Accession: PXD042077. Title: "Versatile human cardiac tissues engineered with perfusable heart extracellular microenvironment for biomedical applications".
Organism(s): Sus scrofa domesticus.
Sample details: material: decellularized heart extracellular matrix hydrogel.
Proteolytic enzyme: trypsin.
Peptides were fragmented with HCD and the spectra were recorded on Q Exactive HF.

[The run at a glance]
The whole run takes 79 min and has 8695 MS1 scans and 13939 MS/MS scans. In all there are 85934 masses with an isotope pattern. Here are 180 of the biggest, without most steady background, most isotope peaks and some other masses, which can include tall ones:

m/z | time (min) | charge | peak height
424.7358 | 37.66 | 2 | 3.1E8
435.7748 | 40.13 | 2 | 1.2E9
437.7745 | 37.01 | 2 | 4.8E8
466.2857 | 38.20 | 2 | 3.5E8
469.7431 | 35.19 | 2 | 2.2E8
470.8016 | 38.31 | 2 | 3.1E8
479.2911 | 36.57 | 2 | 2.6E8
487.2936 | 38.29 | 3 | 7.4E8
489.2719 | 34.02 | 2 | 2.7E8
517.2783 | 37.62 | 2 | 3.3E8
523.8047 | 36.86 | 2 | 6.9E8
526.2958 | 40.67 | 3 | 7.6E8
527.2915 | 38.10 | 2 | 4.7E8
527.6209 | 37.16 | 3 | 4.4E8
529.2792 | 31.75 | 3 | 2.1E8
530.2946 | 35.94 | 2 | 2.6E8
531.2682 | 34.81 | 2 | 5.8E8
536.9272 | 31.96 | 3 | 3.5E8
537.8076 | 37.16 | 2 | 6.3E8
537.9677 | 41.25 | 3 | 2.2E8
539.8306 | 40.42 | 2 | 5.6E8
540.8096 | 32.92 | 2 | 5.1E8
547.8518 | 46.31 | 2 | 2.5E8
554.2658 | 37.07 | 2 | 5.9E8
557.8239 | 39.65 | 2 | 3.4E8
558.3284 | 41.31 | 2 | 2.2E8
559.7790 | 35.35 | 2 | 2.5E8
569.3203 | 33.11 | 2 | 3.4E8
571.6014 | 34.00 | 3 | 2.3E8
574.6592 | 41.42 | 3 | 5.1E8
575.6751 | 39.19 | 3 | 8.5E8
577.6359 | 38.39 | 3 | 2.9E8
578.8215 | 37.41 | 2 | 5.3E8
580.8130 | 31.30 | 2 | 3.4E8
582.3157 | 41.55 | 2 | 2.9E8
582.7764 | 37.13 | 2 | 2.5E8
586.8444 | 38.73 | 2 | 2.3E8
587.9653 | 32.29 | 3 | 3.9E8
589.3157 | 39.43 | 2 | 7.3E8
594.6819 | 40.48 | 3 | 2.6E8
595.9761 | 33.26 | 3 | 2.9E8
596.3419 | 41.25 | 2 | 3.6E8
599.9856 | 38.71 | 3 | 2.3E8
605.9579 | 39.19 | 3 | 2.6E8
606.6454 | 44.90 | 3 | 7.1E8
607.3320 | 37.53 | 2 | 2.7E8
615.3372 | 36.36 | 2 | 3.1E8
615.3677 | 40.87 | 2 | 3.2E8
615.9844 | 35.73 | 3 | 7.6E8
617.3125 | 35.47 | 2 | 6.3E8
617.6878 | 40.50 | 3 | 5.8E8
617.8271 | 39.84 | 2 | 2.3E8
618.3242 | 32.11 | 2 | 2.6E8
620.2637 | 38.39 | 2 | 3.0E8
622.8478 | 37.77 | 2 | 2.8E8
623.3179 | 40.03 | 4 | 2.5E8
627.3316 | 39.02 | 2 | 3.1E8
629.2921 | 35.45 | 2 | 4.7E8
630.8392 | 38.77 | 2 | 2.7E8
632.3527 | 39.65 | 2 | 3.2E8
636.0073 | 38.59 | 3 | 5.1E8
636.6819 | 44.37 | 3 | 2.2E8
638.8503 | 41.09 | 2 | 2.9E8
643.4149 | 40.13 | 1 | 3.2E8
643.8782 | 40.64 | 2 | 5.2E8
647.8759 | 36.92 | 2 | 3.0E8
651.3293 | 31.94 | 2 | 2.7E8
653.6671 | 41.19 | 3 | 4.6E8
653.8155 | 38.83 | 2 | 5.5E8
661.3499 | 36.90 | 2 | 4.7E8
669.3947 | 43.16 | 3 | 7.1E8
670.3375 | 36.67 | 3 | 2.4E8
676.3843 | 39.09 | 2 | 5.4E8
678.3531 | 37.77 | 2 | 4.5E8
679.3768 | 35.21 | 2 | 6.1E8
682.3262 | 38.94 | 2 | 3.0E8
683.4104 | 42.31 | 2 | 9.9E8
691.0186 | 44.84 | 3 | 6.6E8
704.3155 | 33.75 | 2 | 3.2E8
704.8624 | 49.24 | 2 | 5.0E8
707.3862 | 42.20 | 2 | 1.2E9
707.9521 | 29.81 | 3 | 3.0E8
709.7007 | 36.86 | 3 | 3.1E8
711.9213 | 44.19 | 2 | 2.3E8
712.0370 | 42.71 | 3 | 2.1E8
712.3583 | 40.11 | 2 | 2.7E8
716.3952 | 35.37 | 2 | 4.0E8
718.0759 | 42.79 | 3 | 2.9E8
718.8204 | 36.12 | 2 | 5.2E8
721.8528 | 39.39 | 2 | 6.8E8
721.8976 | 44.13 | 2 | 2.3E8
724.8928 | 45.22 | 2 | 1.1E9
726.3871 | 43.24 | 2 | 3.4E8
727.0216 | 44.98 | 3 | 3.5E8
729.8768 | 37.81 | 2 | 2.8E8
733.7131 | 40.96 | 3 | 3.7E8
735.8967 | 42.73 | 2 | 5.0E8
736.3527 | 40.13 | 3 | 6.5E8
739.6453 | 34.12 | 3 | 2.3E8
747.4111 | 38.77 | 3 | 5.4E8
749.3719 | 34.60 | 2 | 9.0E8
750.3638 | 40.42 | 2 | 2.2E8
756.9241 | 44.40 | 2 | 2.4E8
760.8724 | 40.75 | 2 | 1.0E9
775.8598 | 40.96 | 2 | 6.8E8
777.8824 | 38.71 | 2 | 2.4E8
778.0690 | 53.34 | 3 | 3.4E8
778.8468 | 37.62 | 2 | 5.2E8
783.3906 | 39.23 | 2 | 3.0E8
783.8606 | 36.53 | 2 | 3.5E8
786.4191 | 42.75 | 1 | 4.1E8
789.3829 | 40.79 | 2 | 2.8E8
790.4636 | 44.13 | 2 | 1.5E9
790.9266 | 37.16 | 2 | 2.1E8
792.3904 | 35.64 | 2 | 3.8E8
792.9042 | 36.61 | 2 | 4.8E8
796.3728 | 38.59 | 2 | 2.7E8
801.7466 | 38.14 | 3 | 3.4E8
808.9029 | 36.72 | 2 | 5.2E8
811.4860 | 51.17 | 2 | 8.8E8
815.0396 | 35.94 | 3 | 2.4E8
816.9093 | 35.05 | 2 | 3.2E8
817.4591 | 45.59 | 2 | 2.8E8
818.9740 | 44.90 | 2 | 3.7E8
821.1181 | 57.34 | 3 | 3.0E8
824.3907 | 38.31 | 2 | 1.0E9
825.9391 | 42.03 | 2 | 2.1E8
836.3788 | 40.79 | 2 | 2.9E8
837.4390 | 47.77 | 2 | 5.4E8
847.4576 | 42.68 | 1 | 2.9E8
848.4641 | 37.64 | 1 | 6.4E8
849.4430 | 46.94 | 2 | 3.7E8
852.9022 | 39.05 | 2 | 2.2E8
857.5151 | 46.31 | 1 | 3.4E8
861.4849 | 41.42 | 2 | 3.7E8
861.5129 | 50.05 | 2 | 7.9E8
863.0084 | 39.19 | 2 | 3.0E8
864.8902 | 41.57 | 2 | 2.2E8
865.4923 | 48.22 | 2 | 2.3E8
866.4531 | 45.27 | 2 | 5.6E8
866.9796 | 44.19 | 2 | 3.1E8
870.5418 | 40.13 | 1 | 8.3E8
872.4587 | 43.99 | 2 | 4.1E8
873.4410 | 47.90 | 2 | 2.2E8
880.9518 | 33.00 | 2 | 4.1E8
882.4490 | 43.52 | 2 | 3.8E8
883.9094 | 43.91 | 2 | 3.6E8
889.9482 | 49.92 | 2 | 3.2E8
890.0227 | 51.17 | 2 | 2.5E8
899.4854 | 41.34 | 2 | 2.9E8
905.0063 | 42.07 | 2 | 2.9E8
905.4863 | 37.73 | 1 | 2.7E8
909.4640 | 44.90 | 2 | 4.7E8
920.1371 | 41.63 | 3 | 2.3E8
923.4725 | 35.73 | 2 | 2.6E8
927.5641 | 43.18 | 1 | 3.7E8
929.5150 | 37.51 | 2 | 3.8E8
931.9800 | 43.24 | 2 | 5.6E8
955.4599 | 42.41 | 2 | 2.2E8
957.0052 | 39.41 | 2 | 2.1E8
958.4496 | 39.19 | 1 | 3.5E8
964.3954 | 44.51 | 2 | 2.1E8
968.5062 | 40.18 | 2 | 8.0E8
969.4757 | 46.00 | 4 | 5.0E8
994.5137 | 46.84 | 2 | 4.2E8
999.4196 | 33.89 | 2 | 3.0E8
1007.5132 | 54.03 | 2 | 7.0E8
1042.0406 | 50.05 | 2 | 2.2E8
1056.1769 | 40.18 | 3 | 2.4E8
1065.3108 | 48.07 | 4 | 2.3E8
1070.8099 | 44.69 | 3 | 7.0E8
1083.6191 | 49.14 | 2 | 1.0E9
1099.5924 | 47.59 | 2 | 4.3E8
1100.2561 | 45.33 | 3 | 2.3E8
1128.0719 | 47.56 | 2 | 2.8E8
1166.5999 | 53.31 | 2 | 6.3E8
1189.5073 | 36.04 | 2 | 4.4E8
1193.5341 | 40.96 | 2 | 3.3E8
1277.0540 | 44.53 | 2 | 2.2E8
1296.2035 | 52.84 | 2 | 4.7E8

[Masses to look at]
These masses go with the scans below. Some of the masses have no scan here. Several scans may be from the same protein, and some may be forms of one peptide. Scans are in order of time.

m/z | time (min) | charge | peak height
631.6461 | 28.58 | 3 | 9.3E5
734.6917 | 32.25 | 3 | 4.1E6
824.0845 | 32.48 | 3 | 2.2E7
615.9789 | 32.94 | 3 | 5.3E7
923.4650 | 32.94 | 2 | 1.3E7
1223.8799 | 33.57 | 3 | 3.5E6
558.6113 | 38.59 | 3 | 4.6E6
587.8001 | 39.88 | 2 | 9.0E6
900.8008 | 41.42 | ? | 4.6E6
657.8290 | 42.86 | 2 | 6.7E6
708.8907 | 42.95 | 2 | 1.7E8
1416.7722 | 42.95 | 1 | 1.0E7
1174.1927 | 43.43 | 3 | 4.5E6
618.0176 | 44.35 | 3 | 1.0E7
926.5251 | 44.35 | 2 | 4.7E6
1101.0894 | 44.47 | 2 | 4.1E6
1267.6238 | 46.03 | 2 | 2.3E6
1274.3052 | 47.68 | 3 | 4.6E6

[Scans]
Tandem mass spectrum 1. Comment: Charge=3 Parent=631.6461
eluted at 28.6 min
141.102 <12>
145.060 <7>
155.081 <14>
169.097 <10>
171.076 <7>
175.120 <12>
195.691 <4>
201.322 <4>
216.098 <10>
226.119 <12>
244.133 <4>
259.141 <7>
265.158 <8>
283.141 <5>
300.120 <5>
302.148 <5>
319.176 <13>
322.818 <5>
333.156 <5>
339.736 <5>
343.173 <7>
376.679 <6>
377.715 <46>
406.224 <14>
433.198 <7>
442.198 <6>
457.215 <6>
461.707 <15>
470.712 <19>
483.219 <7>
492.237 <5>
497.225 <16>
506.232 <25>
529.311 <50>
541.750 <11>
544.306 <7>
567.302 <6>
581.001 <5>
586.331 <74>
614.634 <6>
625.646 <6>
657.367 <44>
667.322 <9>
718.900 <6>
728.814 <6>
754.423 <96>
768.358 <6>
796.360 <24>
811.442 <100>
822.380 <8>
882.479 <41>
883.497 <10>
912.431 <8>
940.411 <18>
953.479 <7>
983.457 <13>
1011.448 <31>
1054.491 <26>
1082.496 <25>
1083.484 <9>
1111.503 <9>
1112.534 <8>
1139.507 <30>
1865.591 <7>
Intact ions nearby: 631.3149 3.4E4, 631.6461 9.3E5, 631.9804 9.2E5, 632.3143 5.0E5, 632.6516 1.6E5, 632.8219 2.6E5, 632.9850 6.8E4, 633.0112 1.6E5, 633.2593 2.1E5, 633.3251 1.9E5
Possible identities: unassigned

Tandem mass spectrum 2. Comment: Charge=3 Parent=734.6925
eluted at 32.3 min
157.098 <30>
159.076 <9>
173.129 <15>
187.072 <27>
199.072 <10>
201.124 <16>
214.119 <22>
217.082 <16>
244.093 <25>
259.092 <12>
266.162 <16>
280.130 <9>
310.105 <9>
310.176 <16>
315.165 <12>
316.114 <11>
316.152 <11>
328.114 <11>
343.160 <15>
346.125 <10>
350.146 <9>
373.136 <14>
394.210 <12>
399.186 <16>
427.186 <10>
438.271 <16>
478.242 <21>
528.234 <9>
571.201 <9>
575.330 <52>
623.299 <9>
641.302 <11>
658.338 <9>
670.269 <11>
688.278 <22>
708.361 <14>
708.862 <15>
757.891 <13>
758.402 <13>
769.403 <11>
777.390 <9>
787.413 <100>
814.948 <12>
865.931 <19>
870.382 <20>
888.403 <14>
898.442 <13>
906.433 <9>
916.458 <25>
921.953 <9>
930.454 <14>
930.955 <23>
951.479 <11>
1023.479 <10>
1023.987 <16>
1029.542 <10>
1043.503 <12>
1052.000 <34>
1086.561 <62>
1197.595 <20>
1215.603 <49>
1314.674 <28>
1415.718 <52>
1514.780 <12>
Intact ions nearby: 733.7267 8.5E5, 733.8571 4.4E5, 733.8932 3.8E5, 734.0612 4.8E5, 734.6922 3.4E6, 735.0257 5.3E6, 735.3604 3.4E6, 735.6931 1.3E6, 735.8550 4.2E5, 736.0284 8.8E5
Possible identities:
* VGGEESEVTVEGLEPDHKYK 0.99
Peaks accounted for: {"157.098": "b2+", "159.076": "internal-GE-CO", "173.129": "internal-VT-CO", "187.072": "internal-GE", "199.072": "internal-ES-H2O", "201.124": "internal-VT", "214.119": "b3+", "217.082": "internal-ES", "244.093": "internal-GGE", "259.092": "internal-EE", "266.162": "internal-HK", "310.176": "y2+", "315.165": "a4+", "316.114": "internal-GEE", "316.152": "internal-SEV", "328.114": "internal-EES-H2O", "343.160": "b4+", "346.125": "internal-EES", "350.146": "internal-PDH", "373.136": "internal-GGEE", "394.210": "y6++", "438.271": "y3+", "478.242": "internal-PDHK", "575.330": "y4+", "641.302": "internal-PDHKY", "670.269": "b7-H2O+", "688.278": "b7+", "708.361": "y12++", "708.862": "y12++ isotope", "757.891": "y13++", "769.403": "y6-H2O+", "787.413": "y6+", "865.931": "y15++", "870.382": "b9-H2O+", "888.403": "b9+", "898.442": "y7-H2O+", "916.458": "y7+", "921.953": "y16-NH3++", "930.454": "y16++", "930.955": "y16++ isotope", "1023.479": "y18++", "1023.987": "y18++ isotope", "1029.542": "y8+", "1052.000": "y19++", "1086.561": "y9+", "1197.595": "y10-H2O+", "1215.603": "y10+", "1314.674": "y11+", "1415.718": "y12+", "1514.780": "y13+"}

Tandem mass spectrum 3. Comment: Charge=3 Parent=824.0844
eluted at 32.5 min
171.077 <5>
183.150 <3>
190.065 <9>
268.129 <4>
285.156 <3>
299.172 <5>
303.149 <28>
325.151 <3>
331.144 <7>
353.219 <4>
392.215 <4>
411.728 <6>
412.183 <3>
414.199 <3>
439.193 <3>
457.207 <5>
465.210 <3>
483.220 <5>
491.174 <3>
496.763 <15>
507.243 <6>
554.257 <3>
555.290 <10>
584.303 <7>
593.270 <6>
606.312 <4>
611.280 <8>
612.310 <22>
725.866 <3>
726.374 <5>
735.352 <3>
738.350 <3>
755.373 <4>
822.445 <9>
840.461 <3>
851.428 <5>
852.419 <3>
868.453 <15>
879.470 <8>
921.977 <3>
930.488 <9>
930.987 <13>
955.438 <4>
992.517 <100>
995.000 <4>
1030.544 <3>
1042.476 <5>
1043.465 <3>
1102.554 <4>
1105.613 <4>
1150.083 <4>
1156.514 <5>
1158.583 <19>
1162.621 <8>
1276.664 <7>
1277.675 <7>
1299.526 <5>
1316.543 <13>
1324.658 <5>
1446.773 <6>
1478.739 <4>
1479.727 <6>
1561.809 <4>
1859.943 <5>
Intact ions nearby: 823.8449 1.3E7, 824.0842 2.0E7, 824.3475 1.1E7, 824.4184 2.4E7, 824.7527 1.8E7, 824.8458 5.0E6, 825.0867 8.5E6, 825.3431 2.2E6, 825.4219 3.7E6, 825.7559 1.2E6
Possible identities:
* GPP[+15.9949]GSAGAP[+15.9949]GKDGLNGLP[+15.9949]GPIGP[+15.9949]P[+15.9949]GPR 0.35
* GPP[+15.9949]GSAGAP[+15.9949]GKDGLNGLP[+15.9949]GPIGPP[+15.9949]GP[+15.9949]R 0.35
* anything else 0.30
The doubt is over which residue is modified.
Peaks accounted for (first sequence): {"171.077": "internal-P[+15.9949]G", "268.129": "b3+", "285.156": "internal-GLN", "299.172": "internal-P[+15.9949]GK", "325.151": "b4+", "411.728": "y8++", "412.183": "b5+", "414.199": "internal-P[+15.9949]GKD", "457.207": "internal-P[+15.9949]GSAGA", "465.210": "b6-H2O+", "483.220": "b6+", "496.763": "y10++", "555.290": "y5+", "584.303": "internal-P[+15.9949]GKDGL", "593.270": "b8-H2O+", "611.280": "b8+", "612.310": "y6+", "822.445": "y8+", "879.470": "y9+", "921.977": "y19-NH3++", "930.488": "y19++", "930.987": "y19++ isotope", "992.517": "y10+", "1158.583": "y25++", "1162.621": "y12+", "1276.664": "y13+", "1277.675": "y13+ isotope", "1446.773": "y15+", "1478.739": "b17+", "1561.809": "y16+"}

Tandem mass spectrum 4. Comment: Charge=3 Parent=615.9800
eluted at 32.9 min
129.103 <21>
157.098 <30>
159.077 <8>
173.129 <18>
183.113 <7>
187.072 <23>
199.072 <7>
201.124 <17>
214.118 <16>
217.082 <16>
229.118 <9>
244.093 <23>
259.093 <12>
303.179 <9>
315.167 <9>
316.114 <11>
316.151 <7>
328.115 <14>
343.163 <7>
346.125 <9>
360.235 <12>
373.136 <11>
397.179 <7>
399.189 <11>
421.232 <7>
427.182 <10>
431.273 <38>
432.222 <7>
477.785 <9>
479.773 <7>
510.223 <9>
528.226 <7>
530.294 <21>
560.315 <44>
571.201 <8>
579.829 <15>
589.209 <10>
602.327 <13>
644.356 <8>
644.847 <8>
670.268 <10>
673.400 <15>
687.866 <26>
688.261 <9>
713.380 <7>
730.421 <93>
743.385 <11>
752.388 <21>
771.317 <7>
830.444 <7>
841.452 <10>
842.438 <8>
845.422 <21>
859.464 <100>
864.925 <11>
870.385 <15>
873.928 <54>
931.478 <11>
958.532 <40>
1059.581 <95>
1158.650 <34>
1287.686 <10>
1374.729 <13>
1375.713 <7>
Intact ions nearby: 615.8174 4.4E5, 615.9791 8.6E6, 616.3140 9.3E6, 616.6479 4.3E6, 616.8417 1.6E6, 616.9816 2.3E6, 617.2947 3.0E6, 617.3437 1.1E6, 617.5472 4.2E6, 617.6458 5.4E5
Possible identities:
* VGGEESEVTVEGLEAGRK 0.99
Peaks accounted for: {"129.103": "a2+", "157.098": "b2+", "159.077": "internal-GE-CO", "173.129": "internal-VT-CO", "183.113": "internal-VT-H2O", "187.072": "internal-GE", "199.072": "internal-ES-H2O", "201.124": "internal-VT", "214.118": "b3+", "217.082": "internal-ES", "229.118": "internal-EV", "244.093": "internal-GGE", "259.093": "internal-EE", "315.167": "a4+", "316.114": "internal-GEE", "316.151": "internal-SEV", "328.115": "internal-EES-H2O", "343.163": "b4+", "346.125": "internal-EES", "360.235": "y3+", "373.136": "internal-GGEE", "421.232": "y8-H2O++", "431.273": "y4+", "479.773": "y9++", "530.294": "y10++", "560.315": "y5+", "579.829": "y11++", "644.356": "y12++", "670.268": "b7-H2O+", "673.400": "y6+", "687.866": "y13++", "730.421": "y7+", "743.385": "y14-H2O++", "752.388": "y14++", "841.452": "y8-H2O+", "842.438": "y8-NH3+", "845.422": "y16++", "859.464": "y8+", "864.925": "y17-H2O++", "870.385": "b9-H2O+", "873.928": "y17++", "958.532": "y9+", "1059.581": "y10+", "1158.650": "y11+", "1287.686": "y12+", "1374.729": "y13+"}

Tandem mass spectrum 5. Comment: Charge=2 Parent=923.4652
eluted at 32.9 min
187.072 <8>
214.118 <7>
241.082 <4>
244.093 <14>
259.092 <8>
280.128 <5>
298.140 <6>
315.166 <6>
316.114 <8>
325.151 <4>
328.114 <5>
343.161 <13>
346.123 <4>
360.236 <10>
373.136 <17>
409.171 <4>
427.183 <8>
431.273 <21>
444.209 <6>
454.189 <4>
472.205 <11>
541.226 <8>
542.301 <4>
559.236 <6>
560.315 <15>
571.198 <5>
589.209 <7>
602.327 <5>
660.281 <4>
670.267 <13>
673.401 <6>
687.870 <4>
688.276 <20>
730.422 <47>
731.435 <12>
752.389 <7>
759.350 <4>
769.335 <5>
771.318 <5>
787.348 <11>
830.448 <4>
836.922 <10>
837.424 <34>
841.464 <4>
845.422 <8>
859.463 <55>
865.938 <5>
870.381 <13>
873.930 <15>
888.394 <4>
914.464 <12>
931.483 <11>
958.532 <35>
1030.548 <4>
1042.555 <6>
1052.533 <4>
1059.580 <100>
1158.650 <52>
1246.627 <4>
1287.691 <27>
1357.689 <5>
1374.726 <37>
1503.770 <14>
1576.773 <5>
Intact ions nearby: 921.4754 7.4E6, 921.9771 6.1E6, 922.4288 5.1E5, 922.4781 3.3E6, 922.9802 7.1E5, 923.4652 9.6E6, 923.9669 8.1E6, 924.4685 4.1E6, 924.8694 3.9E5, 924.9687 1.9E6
Same neutral mass as scan 4, at another charge and at about the same time. Shared peaks include that scan's y10+, y11+, y12+, y13+, y13++, y14++, y16++ and y17++.
Possible identities:
* VGGEESEVTVEGLEAGRK 0.99
Peaks accounted for: {"187.072": "internal-GE", "214.118": "b3+", "241.082": "internal-EE-H2O", "244.093": "internal-GGE", "259.092": "internal-EE", "315.166": "a4+", "316.114": "internal-GEE", "325.151": "b4-H2O+", "328.114": "internal-EES-H2O", "343.161": "b4+", "346.123": "internal-EES", "360.236": "y3+", "373.136": "internal-GGEE", "431.273": "y4+", "444.209": "a5+", "454.189": "b5-H2O+", "472.205": "b5+", "541.226": "b6-H2O+", "542.301": "y5-H2O+", "559.236": "b6+", "560.315": "y5+", "660.281": "a7+", "670.267": "b7-H2O+", "673.401": "y6+", "687.870": "y13++", "688.276": "b7+", "730.422": "y7+", "752.389": "y14++", "759.350": "a8+", "769.335": "b8-H2O+", "787.348": "b8+", "845.422": "y16++", "859.463": "y8+", "870.381": "b9-H2O+", "873.930": "y17++", "888.394": "b9+", "914.464": "precursor-H2O++", "958.532": "y9+", "1042.555": "y10-NH3+", "1059.580": "y10+", "1158.650": "y11+", "1287.691": "y12+", "1357.689": "y13-NH3+", "1374.726": "y13+", "1503.770": "y14+"}

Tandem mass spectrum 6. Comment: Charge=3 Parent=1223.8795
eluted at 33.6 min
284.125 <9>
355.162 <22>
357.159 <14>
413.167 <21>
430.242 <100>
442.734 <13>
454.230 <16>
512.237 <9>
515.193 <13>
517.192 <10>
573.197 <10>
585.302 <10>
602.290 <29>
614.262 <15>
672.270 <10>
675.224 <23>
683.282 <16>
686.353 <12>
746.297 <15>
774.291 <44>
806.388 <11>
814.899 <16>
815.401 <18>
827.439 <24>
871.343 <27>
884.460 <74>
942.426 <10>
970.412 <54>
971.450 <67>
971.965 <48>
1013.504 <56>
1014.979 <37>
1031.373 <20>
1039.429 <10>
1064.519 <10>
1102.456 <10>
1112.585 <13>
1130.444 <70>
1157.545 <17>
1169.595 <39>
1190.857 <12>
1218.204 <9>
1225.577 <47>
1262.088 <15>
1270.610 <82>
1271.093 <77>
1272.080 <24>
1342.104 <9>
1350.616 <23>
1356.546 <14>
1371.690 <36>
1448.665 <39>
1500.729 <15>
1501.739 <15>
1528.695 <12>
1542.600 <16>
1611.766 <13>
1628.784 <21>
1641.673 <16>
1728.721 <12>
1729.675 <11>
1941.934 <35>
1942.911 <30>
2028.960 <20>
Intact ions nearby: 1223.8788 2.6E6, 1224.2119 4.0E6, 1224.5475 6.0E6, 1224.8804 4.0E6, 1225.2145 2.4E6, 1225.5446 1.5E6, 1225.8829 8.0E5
Possible identities:
* VPAGEC[+57.0215]C[+57.0215]PVC[+57.0215]PEGEVSPTDQETTGVEGPKGDTGPR 0.95
Peaks accounted for: {"284.125": "internal-PEG", "355.162": "internal-PAGE", "357.159": "internal-C[+57.0215]PV", "413.167": "internal-PEGE", "430.242": "y4+", "442.734": "y9++", "454.230": "b5+", "512.237": "internal-PEGEV", "515.193": "internal-PAGEC[+57.0215]", "517.192": "internal-C[+57.0215]C[+57.0215]PV", "585.302": "y12++", "602.290": "y6+", "614.262": "b6+", "675.224": "internal-PAGEC[+57.0215]C[+57.0215]", "686.353": "y14++", "746.297": "a7+", "774.291": "b7+", "806.388": "y16-NH3++", "814.899": "y16++", "815.401": "y16++ isotope", "827.439": "y8+", "871.343": "b8+", "884.460": "y9+", "942.426": "a9+", "970.412": "b9+", "971.450": "y19++", "1013.504": "y10+", "1014.979": "y20++", "1064.519": "y21++", "1102.456": "a10+", "1112.585": "y11+", "1130.444": "b10+", "1157.545": "y23++", "1169.595": "y12+", "1190.857": "y34+++", "1218.204": "precursor-NH3+++", "1262.088": "y25-NH3++", "1270.610": "y25++", "1342.104": "y26-NH3++", "1350.616": "y26++", "1356.546": "b12+", "1371.690": "y14+", "1448.665": "y28++", "1500.729": "y15+", "1501.739": "y15+ isotope", "1528.695": "y29++", "1542.600": "b14+", "1611.766": "y16-NH3+", "1628.784": "y16+", "1641.673": "b15+", "1728.721": "b16+", "1941.934": "y19+", "2028.960": "y20+"}

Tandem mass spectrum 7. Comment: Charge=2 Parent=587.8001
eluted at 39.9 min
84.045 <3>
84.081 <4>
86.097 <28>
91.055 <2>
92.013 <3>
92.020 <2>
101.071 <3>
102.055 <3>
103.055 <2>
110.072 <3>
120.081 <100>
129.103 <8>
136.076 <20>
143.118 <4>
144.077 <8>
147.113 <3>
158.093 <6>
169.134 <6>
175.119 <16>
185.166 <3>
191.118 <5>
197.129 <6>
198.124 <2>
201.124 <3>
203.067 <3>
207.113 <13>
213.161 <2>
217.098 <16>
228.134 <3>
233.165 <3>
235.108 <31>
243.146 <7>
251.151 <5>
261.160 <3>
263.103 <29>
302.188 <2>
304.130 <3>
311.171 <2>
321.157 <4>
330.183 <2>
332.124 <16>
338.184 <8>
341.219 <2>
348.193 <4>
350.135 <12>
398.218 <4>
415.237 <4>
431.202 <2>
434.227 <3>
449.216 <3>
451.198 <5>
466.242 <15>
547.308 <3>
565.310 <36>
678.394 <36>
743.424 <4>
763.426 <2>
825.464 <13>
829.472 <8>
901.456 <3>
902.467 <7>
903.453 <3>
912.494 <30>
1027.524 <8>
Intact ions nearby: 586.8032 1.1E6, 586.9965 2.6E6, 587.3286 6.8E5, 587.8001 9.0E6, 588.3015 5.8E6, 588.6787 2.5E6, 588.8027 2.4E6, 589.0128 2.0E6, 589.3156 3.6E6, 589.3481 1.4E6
Possible identities:
* FDSFLVQYR 0.99
Peaks accounted for: {"84.045": "imm(Q-NH3)", "86.097": "imm(L/I)", "101.071": "imm(Q)", "120.081": "imm(F)", "136.076": "imm(Y)", "158.093": "y1-NH3+", "175.119": "y1+", "185.166": "internal-LV-CO", "203.067": "internal-DS", "213.161": "internal-LV", "228.134": "internal-VQ", "233.165": "internal-FL-CO", "235.108": "a2+", "261.160": "internal-FL", "263.103": "b2+", "321.157": "y2-NH3+", "330.183": "internal-SFL-H2O", "332.124": "b3-H2O+", "338.184": "y2+", "341.219": "internal-LVQ", "348.193": "internal-SFL", "350.135": "b3+", "449.216": "y3-NH3+", "466.242": "y3+", "565.310": "y4+", "678.394": "y5+", "825.464": "y6+", "912.494": "y7+", "1027.524": "y8+"}

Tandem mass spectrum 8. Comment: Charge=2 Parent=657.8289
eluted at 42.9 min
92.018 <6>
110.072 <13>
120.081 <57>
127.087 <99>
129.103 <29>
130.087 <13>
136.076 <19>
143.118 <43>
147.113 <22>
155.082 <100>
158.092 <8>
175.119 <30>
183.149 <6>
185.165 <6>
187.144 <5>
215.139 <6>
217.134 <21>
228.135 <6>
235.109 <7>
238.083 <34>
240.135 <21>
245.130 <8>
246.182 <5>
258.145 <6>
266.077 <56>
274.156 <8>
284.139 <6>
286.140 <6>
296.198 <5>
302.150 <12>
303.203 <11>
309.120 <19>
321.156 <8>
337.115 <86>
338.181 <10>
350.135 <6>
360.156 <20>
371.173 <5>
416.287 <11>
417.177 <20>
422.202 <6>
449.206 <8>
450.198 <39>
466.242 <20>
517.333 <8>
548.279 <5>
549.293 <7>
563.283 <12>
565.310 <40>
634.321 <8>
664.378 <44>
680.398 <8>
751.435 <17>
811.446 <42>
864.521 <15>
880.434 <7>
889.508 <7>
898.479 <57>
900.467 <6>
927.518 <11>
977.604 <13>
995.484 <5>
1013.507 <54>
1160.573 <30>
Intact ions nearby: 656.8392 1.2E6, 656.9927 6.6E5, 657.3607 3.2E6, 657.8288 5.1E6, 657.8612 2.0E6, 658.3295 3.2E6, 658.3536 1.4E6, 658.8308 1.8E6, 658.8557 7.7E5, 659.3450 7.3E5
Possible identities:
* GPFDSFVVQYR 0.99
Peaks accounted for: {"120.081": "imm(F)", "127.087": "a2+", "136.076": "imm(Y)", "155.082": "b2+", "158.092": "y1-NH3+", "175.119": "y1+", "217.134": "internal-PF-CO", "228.135": "internal-VQ", "235.109": "internal-SF", "245.130": "internal-PF", "274.156": "a3+", "284.139": "b3-H2O+", "302.150": "b3+", "321.156": "y2-NH3+", "338.181": "y2+", "350.135": "internal-FDS", "360.156": "internal-PFD", "417.177": "b4+", "449.206": "internal-DSFV", "466.242": "y3+", "548.279": "y4-NH3+", "565.310": "y4+", "664.378": "y5+", "811.446": "y6+", "898.479": "y7+", "1013.507": "y8+", "1160.573": "y9+"}

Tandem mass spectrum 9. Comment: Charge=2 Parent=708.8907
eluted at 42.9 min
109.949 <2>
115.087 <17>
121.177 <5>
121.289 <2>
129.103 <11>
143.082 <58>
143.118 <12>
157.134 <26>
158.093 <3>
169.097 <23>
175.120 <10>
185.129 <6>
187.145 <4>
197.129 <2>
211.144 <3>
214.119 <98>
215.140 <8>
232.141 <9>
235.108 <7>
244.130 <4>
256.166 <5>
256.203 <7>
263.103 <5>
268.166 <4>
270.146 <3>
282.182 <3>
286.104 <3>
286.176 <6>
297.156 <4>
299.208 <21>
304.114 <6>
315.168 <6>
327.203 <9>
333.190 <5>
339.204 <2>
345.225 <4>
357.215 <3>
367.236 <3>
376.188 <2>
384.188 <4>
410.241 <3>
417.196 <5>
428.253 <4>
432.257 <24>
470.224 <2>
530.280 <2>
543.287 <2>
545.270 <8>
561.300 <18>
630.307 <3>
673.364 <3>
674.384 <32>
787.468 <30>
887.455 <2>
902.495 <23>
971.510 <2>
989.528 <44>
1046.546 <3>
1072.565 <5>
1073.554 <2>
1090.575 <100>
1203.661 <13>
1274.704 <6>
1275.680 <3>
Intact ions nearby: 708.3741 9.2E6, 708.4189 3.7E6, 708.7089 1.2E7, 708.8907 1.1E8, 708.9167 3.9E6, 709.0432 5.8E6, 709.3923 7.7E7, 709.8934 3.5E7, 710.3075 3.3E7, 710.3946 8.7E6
Possible identities:
* AAAITSDILESLGR 0.99
Peaks accounted for: {"115.087": "a2+", "143.082": "b2+", "157.134": "internal-AI-CO", "158.093": "y1-NH3+", "175.120": "y1+", "185.129": "internal-AI", "187.145": "internal-IT-CO", "197.129": "internal-IT-H2O", "214.119": "b3+", "215.140": "internal-IT", "232.141": "y2+", "256.166": "internal-AAI", "268.166": "internal-AIT-H2O", "286.104": "internal-TSD-H2O", "286.176": "internal-AIT", "299.208": "a4+", "304.114": "internal-TSD", "327.203": "b4+", "345.225": "y3+", "357.215": "internal-AAIT", "410.241": "b5-H2O+", "417.196": "internal-ITSD", "428.253": "b5+", "432.257": "y4+", "543.287": "y5-H2O+", "561.300": "y5+", "630.307": "b7+", "674.384": "y6+", "787.468": "y7+", "902.495": "y8+", "971.510": "y9-H2O+", "989.528": "y9+", "1073.554": "y10-NH3+", "1090.575": "y10+", "1203.661": "y11+", "1274.704": "y12+"}

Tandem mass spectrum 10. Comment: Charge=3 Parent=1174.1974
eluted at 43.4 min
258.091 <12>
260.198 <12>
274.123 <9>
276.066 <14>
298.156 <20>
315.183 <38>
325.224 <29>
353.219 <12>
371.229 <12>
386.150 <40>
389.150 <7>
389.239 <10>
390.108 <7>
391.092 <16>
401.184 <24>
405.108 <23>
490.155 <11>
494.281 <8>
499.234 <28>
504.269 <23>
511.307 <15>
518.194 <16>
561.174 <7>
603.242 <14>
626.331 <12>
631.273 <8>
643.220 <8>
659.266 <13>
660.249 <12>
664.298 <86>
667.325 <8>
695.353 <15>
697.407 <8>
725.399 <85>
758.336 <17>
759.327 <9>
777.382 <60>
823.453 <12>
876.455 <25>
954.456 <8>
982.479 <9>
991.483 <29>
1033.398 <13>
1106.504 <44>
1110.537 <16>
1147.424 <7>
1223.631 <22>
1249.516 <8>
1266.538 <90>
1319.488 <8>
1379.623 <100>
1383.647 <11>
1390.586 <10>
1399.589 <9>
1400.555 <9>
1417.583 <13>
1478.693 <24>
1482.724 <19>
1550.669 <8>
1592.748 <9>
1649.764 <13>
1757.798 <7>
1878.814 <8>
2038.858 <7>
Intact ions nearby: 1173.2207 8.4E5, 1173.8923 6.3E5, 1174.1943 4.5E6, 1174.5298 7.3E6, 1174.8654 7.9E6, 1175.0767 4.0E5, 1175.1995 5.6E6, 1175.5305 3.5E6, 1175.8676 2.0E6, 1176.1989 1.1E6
Possible identities:
* DVWKPVPC[+57.0215]QIC[+57.0215]VC[+57.0215]DNGNVLC[+57.0215]DDVIC[+57.0215]DEIK 0.99
Peaks accounted for: {"258.091": "internal-PC[+57.0215]", "260.198": "y2+", "274.123": "internal-IC[+57.0215]", "276.066": "internal-C[+57.0215]D", "315.183": "internal-WK", "325.224": "internal-KPV", "371.229": "y3-H2O+", "386.150": "internal-PC[+57.0215]Q", "389.150": "internal-LC[+57.0215]D", "389.239": "y3+", "390.108": "internal-C[+57.0215]DN", "391.092": "internal-C[+57.0215]DD", "401.184": "b3+", "405.108": "internal-C[+57.0215]DE", "499.234": "internal-PC[+57.0215]QI", "504.269": "y4+", "511.307": "internal-VWKP", "518.194": "internal-IC[+57.0215]DE", "626.331": "b5+", "659.266": "internal-PC[+57.0215]QIC[+57.0215]", "664.298": "y5+", "695.353": "internal-PVPC[+57.0215]QI", "697.407": "a6+", "725.399": "b6+", "758.336": "internal-PC[+57.0215]QIC[+57.0215]V", "777.382": "y6+", "876.455": "y7+", "982.479": "b8+", "991.483": "y8+", "1106.504": "y9+", "1110.537": "b9+", "1223.631": "b10+", "1249.516": "y10-NH3+", "1266.538": "y10+", "1379.623": "y11+", "1383.647": "b11+", "1478.693": "y12+", "1482.724": "b12+", "1592.748": "y13+", "1649.764": "y14+", "1757.798": "b14+", "1878.814": "y16+", "2038.858": "y17+"}

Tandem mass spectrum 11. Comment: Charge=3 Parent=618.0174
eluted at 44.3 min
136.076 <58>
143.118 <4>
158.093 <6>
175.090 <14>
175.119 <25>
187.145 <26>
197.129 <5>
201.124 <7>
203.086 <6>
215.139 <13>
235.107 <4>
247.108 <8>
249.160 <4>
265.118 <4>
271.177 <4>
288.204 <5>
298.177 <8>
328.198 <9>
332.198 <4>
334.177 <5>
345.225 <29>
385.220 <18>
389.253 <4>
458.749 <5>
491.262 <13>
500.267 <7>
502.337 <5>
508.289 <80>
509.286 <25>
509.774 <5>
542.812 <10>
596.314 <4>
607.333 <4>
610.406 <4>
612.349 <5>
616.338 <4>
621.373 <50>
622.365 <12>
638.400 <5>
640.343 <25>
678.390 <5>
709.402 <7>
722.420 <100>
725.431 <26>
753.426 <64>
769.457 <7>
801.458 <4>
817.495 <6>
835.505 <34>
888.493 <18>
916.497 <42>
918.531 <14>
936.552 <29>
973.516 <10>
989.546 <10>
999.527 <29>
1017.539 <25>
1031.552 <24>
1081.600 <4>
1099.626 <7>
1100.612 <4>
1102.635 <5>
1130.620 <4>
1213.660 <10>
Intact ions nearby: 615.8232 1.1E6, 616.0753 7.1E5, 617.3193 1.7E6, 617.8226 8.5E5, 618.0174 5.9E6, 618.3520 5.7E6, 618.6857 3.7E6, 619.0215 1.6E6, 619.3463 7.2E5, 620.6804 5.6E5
Possible identities:
* DLRPGTLYTLTLYGLR 0.99
Peaks accounted for: {"136.076": "imm(Y)", "158.093": "y1-NH3+", "175.119": "y1+", "187.145": "internal-TL-CO", "197.129": "internal-TL-H2O", "201.124": "a2+", "215.139": "internal-TL", "247.108": "internal-YT-H2O", "265.118": "internal-YT", "271.177": "y2-NH3+", "288.204": "y2+", "328.198": "y3-NH3+", "334.177": "internal-LYG", "345.225": "y3+", "385.220": "b3+", "458.749": "b8++", "491.262": "y4-NH3+", "500.267": "b9-H2O++", "508.289": "y4+", "607.333": "b11-H2O++", "612.349": "a6+", "616.338": "b11++", "621.373": "y5+", "640.343": "b6+", "722.420": "y6+", "725.431": "a7+", "753.426": "b7+", "817.495": "y7-H2O+", "835.505": "y7+", "888.493": "a8+", "916.497": "b8+", "936.552": "y8+", "989.546": "a9+", "999.527": "b9-H2O+", "1017.539": "b9+", "1081.600": "y9-H2O+", "1099.626": "y9+", "1102.635": "a10+", "1130.620": "b10+", "1213.660": "b11-H2O+"}

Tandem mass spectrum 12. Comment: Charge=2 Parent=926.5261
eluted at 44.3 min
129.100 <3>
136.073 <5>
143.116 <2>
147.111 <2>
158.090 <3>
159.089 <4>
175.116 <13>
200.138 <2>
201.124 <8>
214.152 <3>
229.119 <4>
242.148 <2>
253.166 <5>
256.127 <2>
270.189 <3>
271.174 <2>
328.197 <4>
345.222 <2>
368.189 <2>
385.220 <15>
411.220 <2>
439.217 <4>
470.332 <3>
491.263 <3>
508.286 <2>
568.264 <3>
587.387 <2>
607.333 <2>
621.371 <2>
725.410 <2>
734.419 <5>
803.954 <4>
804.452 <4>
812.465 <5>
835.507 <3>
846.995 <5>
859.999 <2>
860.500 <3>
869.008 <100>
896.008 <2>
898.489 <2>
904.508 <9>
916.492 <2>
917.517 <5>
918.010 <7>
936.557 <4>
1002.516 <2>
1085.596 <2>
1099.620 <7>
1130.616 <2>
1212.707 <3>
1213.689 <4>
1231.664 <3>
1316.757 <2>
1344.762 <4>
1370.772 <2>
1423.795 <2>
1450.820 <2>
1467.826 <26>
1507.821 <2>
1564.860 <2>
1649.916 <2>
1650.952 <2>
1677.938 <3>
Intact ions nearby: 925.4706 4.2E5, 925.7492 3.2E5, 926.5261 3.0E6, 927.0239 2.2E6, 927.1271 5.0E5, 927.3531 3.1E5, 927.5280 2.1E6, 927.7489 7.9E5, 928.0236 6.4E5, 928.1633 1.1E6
Same neutral mass as scan 11, in a different charge state and at about the same time. Shared peaks include scan 11's b10+, y1+, y3+, y4+, y5+, y7+, y8+ and y9+.
Possible identities:
* DLRPGTLYTLTLYGLR 0.99
Peaks accounted for: {"136.073": "imm(Y)", "158.090": "y1-NH3+", "175.116": "y1+", "201.124": "a2+", "229.119": "b2+", "271.174": "y2-NH3+", "328.197": "y3-NH3+", "345.222": "y3+", "368.189": "b3-NH3+", "385.220": "b3+", "491.263": "y4-NH3+", "508.286": "y4+", "607.333": "b11-H2O++", "621.371": "y5+", "725.410": "y13-H2O++", "734.419": "y13++", "803.954": "y14-NH3++", "804.452": "y14-NH3++ isotope", "812.465": "y14++", "835.507": "y7+", "859.999": "y15-H2O++", "860.500": "y15-NH3++", "869.008": "y15++", "898.489": "b8-H2O+", "916.492": "b8+", "917.517": "precursor-H2O++", "918.010": "precursor-NH3++", "936.557": "y8+", "1099.620": "y9+", "1130.616": "b10+", "1212.707": "y10+", "1231.664": "b11+", "1316.757": "a12+", "1344.762": "b12+", "1370.772": "y12+", "1450.820": "y13-NH3+", "1467.826": "y13+", "1507.821": "b13+", "1564.860": "b14+", "1677.938": "b15+"}

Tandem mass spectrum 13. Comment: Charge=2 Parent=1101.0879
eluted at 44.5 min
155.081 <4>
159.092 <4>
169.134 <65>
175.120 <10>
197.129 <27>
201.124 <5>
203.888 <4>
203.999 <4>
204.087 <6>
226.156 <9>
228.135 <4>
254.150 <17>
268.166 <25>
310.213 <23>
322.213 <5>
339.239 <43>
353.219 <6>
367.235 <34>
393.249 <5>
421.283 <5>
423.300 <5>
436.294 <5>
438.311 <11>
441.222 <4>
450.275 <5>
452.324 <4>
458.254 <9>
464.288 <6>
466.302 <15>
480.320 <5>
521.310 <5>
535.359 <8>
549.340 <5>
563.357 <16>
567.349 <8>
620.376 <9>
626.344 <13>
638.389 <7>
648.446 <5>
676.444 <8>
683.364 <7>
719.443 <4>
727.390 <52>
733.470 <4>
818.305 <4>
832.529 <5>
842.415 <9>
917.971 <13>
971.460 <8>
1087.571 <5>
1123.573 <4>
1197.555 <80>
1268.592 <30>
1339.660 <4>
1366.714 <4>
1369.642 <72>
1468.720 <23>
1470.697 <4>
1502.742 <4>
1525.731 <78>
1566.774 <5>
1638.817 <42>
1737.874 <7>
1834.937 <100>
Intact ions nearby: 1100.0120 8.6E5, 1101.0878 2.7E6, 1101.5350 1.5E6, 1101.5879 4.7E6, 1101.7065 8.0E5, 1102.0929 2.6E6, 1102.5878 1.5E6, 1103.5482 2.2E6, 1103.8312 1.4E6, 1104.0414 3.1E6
Possible identities:
* LGPVPVLGVTAPEEDTPAPWR 0.99
Peaks accounted for: {"155.081": "internal-GP", "159.092": "imm(W)", "169.134": "internal-PV-CO", "175.120": "y1+", "197.129": "internal-PV", "201.124": "internal-VT", "254.150": "internal-GPV", "268.166": "b3+", "310.213": "internal-PVL", "339.239": "a4+", "367.235": "b4+", "393.249": "internal-PVPV", "436.294": "a5+", "441.222": "y3-NH3+", "458.254": "y3+", "464.288": "b5+", "466.302": "internal-PVLGV", "535.359": "a6+", "563.357": "b6+", "567.349": "internal-PVLGVT", "626.344": "y5+", "648.446": "a7+", "676.444": "b7+", "727.390": "y6+", "832.529": "b9+", "842.415": "y7+", "917.971": "y17++", "971.460": "y8+", "1197.555": "y10+", "1268.592": "y11+", "1369.642": "y12+", "1468.720": "y13+", "1525.731": "y14+", "1638.817": "y15+", "1737.874": "y16+", "1834.937": "y17+"}

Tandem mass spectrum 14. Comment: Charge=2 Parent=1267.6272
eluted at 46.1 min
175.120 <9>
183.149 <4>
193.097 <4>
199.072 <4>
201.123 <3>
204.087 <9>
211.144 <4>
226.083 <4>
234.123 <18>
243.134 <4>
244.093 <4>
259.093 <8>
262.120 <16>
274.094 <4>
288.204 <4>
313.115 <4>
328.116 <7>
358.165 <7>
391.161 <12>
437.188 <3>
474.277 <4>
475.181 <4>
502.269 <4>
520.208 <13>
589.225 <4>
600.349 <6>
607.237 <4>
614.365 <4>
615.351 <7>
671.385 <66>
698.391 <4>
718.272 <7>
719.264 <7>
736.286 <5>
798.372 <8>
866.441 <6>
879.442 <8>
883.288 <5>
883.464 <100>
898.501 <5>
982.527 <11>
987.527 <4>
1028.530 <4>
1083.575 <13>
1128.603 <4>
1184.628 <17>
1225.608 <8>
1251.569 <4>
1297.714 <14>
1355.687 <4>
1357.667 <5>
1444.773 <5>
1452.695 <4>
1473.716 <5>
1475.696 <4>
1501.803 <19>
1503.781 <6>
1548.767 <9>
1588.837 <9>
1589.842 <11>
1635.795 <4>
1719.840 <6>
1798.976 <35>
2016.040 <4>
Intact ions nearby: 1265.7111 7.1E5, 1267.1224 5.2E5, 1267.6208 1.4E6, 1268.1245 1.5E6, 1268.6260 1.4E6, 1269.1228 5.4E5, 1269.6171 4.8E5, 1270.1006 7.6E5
Possible identities:
* [+57.0215]-GFEESEPLSGFLTTVPDGPTQLR 0.70
* anything else 0.30
Peaks accounted for: {"175.120": "y1+", "183.149": "internal-PL-CO", "201.123": "internal-LS", "211.144": "internal-PL", "234.123": "a2+", "259.093": "internal-EE", "262.120": "b2+", "288.204": "y2+", "391.161": "b3+", "502.269": "internal-PLSGF", "520.208": "b4+", "589.225": "b5-H2O+", "607.237": "b5+", "614.365": "y5+", "615.351": "internal-PLSGFL", "671.385": "y6+", "718.272": "b6-H2O+", "736.286": "b6+", "866.441": "y8-NH3+", "883.464": "y8+", "982.527": "y9+", "1083.575": "y10+", "1184.628": "y11+", "1297.714": "y12+", "1444.773": "y13+", "1501.803": "y14+", "1588.837": "y15+", "1589.842": "y15+ isotope", "1798.976": "y17+"}

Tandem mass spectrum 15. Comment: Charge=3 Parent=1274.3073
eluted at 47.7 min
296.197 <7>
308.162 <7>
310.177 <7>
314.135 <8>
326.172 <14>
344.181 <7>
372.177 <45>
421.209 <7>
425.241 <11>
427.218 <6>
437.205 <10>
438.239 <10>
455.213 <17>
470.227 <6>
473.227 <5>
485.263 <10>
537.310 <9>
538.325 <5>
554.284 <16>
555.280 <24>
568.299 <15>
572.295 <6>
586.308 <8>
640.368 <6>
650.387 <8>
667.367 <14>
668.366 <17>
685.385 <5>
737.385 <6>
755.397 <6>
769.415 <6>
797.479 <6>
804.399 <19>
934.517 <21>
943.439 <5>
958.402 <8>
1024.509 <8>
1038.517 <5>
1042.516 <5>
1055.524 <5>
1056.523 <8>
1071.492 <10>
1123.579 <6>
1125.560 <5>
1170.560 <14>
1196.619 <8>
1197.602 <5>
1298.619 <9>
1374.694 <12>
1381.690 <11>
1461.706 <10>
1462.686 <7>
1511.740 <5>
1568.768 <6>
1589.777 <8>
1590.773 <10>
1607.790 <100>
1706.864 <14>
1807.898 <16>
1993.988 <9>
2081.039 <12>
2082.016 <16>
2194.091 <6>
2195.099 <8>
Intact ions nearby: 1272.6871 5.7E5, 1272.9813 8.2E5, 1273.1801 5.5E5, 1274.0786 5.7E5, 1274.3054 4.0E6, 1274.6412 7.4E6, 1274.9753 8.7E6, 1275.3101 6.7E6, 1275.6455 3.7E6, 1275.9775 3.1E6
Possible identities:
* LEELTVTDATPESLQLSWTVPEGQFDHFLVQYK 0.99
Peaks accounted for: {"308.162": "internal-VPE-H2O", "310.177": "y2+", "314.135": "internal-PES", "326.172": "internal-VPE", "344.181": "a3+", "372.177": "b3+", "421.209": "y3-NH3+", "427.218": "internal-PESL", "438.239": "y3+", "473.227": "internal-EELT", "485.263": "b4+", "537.310": "y4+", "555.280": "internal-PESLQ", "568.299": "b5-H2O+", "586.308": "b5+", "650.387": "y5+", "667.367": "b6-H2O+", "668.366": "internal-PESLQL", "685.385": "b6+", "804.399": "y13++", "934.517": "y7+", "1055.524": "b10-H2O+", "1196.619": "y9+", "1374.694": "y23++", "1381.690": "y11+", "1568.768": "y27++", "1589.777": "y13-H2O+", "1590.773": "y13-NH3+", "1607.790": "y13+", "1706.864": "y14+", "1807.898": "y15+", "1993.988": "y16+", "2081.039": "y17+", "2194.091": "y18+", "2195.099": "y18+ isotope"}

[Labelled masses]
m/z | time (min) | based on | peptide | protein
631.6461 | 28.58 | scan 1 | unknown | -
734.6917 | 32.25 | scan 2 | VGGEESEVTVEGLEPDHKYK | TNXB
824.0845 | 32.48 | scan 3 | GPP[+15.9949]GSAGAP[+15.9949]GKDGLNGLP[+15.9949]GPIGP[+15.9949]P[+15.9949]GPR (only a guess) | COL1A1, if the peptide is right
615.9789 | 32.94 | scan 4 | VGGEESEVTVEGLEAGRK | TNXB
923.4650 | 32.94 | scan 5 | VGGEESEVTVEGLEAGRK | TNXB
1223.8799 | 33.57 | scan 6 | VPAGEC[+57.0215]C[+57.0215]PVC[+57.0215]PEGEVSPTDQETTGVEGPKGDTGPR | COL1A1
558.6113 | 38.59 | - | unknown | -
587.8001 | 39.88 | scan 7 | FDSFLVQYR | TNXB
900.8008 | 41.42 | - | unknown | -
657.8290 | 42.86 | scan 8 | GPFDSFVVQYR | TNXB
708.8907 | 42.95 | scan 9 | AAAITSDILESLGR | POSTN
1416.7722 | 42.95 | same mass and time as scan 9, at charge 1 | AAAITSDILESLGR | POSTN
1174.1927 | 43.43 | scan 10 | DVWKPVPC[+57.0215]QIC[+57.0215]VC[+57.0215]DNGNVLC[+57.0215]DDVIC[+57.0215]DEIK | COL1A1
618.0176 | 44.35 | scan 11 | DLRPGTLYTLTLYGLR | TNXB
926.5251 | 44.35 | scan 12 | DLRPGTLYTLTLYGLR | TNXB
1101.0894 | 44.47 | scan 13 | LGPVPVLGVTAPEEDTPAPWR | TNXB
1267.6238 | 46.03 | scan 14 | [+57.0215]-GFEESEPLSGFLTTVPDGPTQLR (uncertain) | TNXB, if the peptide is right
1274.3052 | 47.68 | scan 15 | LEELTVTDATPESLQLSWTVPEGQFDHFLVQYK | TNXB

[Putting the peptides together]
- Scans 2, 4, 5, 7, 8, 11, 12, 13 and 15: 7 peptides of Tenascin XB (TNXB, K7GRK7). These scans cover residues 1992-2024, 2144-2161, 2460-2479, 3319-3327, 3506-3516, 3558-3578 and 3755-3770 of its 4277 residues. Scan 14 may belong here too.
- Scans 6 and 10: 2 peptides of Alpha1 chain of type I collagen (COL1A1, A0A1S7J210). These scans cover residues 54-82 and 89-123 of its 1466 residues. Scan 3 may belong here too.